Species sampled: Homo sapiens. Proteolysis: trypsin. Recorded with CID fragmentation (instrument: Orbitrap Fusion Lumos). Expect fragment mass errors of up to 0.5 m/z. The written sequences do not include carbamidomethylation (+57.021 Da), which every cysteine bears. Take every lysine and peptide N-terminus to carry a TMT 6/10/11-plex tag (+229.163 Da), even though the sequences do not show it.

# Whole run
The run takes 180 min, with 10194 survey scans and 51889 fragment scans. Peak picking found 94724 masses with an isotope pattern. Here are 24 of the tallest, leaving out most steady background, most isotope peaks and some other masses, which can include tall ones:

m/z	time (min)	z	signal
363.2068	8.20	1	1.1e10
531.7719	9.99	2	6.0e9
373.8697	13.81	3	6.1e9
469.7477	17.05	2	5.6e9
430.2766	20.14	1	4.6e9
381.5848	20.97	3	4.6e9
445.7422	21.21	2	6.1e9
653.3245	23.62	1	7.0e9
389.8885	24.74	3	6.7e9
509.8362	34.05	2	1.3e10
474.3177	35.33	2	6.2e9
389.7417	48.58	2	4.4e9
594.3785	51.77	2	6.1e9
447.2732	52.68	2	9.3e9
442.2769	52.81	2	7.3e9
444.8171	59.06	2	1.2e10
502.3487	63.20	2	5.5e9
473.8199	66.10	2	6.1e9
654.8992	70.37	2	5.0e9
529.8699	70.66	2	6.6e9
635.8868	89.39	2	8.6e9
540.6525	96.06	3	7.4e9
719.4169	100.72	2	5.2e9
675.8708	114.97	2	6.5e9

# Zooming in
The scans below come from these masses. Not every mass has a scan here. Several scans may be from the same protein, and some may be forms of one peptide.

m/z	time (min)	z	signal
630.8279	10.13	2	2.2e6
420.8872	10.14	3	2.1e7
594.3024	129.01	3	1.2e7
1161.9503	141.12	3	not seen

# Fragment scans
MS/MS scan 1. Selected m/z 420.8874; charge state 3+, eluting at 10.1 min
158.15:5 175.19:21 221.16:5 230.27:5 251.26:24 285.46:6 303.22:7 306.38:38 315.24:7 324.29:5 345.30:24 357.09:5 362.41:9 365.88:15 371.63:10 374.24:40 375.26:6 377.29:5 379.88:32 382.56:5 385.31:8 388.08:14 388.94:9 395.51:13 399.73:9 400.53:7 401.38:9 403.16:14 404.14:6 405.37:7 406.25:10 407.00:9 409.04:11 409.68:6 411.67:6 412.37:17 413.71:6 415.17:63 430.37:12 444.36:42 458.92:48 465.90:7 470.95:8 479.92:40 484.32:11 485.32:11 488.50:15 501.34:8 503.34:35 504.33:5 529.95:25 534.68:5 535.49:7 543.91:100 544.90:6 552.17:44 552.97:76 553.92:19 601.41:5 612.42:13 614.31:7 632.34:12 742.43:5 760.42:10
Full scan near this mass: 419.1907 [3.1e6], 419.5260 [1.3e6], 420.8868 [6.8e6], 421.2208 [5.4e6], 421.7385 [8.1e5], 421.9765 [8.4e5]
Fragment annotation:
175.19,y1
303.22,y2
374.24,y3
503.34,y4
632.34,y5
760.42,y6
458.92,y7²⁺
306.38,y7³⁺
345.30,b1
501.34,b2
251.26,b2²⁺
315.24,b3²⁺
379.88,b4²⁺
444.36,b5²⁺
479.92,b6²⁺
543.91,b7²⁺
158.15,y1-NH3
614.31,y5-H2O
742.43,y6-H2O
484.32,b2-NH3
612.42,b3-NH3
470.95,b6-H2O²⁺
601.41,a3
415.17,precursor-H2O³⁺
375.26,y3+i
504.33,y4+i
First choice: DRQEEAQR
Match confidence: high
Also possible: none close

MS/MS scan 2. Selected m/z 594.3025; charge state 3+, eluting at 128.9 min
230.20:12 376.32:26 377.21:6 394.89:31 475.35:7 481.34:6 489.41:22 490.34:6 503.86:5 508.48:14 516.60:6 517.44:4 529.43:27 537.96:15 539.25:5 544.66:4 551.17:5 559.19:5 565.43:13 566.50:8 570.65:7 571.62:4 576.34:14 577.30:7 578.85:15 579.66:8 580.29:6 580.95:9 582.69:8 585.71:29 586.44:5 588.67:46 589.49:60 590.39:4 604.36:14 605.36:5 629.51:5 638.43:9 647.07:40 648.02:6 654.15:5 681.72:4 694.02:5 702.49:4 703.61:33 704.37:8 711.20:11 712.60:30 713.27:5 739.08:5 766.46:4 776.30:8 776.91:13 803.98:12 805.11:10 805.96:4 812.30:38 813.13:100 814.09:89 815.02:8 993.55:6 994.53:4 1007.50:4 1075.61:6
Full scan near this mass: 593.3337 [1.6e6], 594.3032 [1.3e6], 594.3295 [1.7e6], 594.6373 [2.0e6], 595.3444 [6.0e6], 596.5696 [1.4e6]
Fragment annotation:
376.32,y1
766.46,y4
589.49,y7²⁺
711.20,y9²⁺
475.35,b2
604.36,b3
508.48,b6²⁺
565.43,b7²⁺
703.61,b9²⁺
576.34,a3
588.67,precursor-H2O³⁺
377.21,y1+i
605.36,b3+i
First choice: MNEFLENFEK with a sodium ion in place of a proton (+21.982 Da); the site is not settled
Match confidence: medium
Also possible: none close

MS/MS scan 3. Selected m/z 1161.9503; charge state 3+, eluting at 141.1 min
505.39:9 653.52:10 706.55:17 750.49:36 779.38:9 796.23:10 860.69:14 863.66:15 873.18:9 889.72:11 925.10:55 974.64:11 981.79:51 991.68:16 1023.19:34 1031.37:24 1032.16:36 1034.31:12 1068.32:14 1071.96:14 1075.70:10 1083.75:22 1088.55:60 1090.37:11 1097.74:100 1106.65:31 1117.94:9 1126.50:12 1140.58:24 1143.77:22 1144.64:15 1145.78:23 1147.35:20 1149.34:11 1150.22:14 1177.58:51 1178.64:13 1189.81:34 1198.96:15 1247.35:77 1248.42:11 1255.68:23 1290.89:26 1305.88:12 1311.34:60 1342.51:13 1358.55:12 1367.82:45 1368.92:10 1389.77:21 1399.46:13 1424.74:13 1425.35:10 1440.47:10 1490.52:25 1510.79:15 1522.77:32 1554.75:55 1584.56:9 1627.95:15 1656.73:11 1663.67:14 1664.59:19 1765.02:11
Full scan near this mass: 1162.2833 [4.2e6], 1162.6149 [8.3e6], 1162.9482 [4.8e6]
Fragment annotation:
505.39,y2
750.49,y4
863.66,y5
991.68,y6
1106.65,y7
1177.58,y8
1290.89,y9
1522.77,y11
1765.02,y13
1090.37,y17²⁺
1389.77,y20²⁺
1510.79,y22²⁺
1584.56,y23²⁺
706.55,b4
1305.88,b7
653.52,b7²⁺
796.23,b10²⁺
860.69,b11²⁺
925.10,b12²⁺
981.79,b13²⁺
1032.16,b14²⁺
1097.74,b15²⁺
1189.81,b17²⁺
1247.35,b18²⁺
1311.34,b19²⁺
1367.82,b20²⁺
1424.74,b21²⁺
1490.52,b22²⁺
1554.75,b23²⁺
974.64,y6-NH3
1023.19,b14-H2O²⁺
1088.55,b15-H2O²⁺ or y7-H2O
1178.64,y8+i
First choice: SFLENQKPTSEEITMIADQLNMEK
Match confidence: high
Also possible: none close

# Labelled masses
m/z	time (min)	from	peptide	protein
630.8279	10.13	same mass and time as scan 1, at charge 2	DRQEEAQR	USP8
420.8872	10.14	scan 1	DRQEEAQR	USP8
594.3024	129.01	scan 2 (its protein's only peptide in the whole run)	MNEFLENFEK and a sodium ion in place of a proton (+21.982 Da), position not fixed by the fragments (uncertain)	NIPSNAP3A, if the peptide is right (rests on one peptide)
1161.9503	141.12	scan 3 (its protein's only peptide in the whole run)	SFLENQKPTSEEITMIADQLNMEK	POU2F1 (rests on one peptide)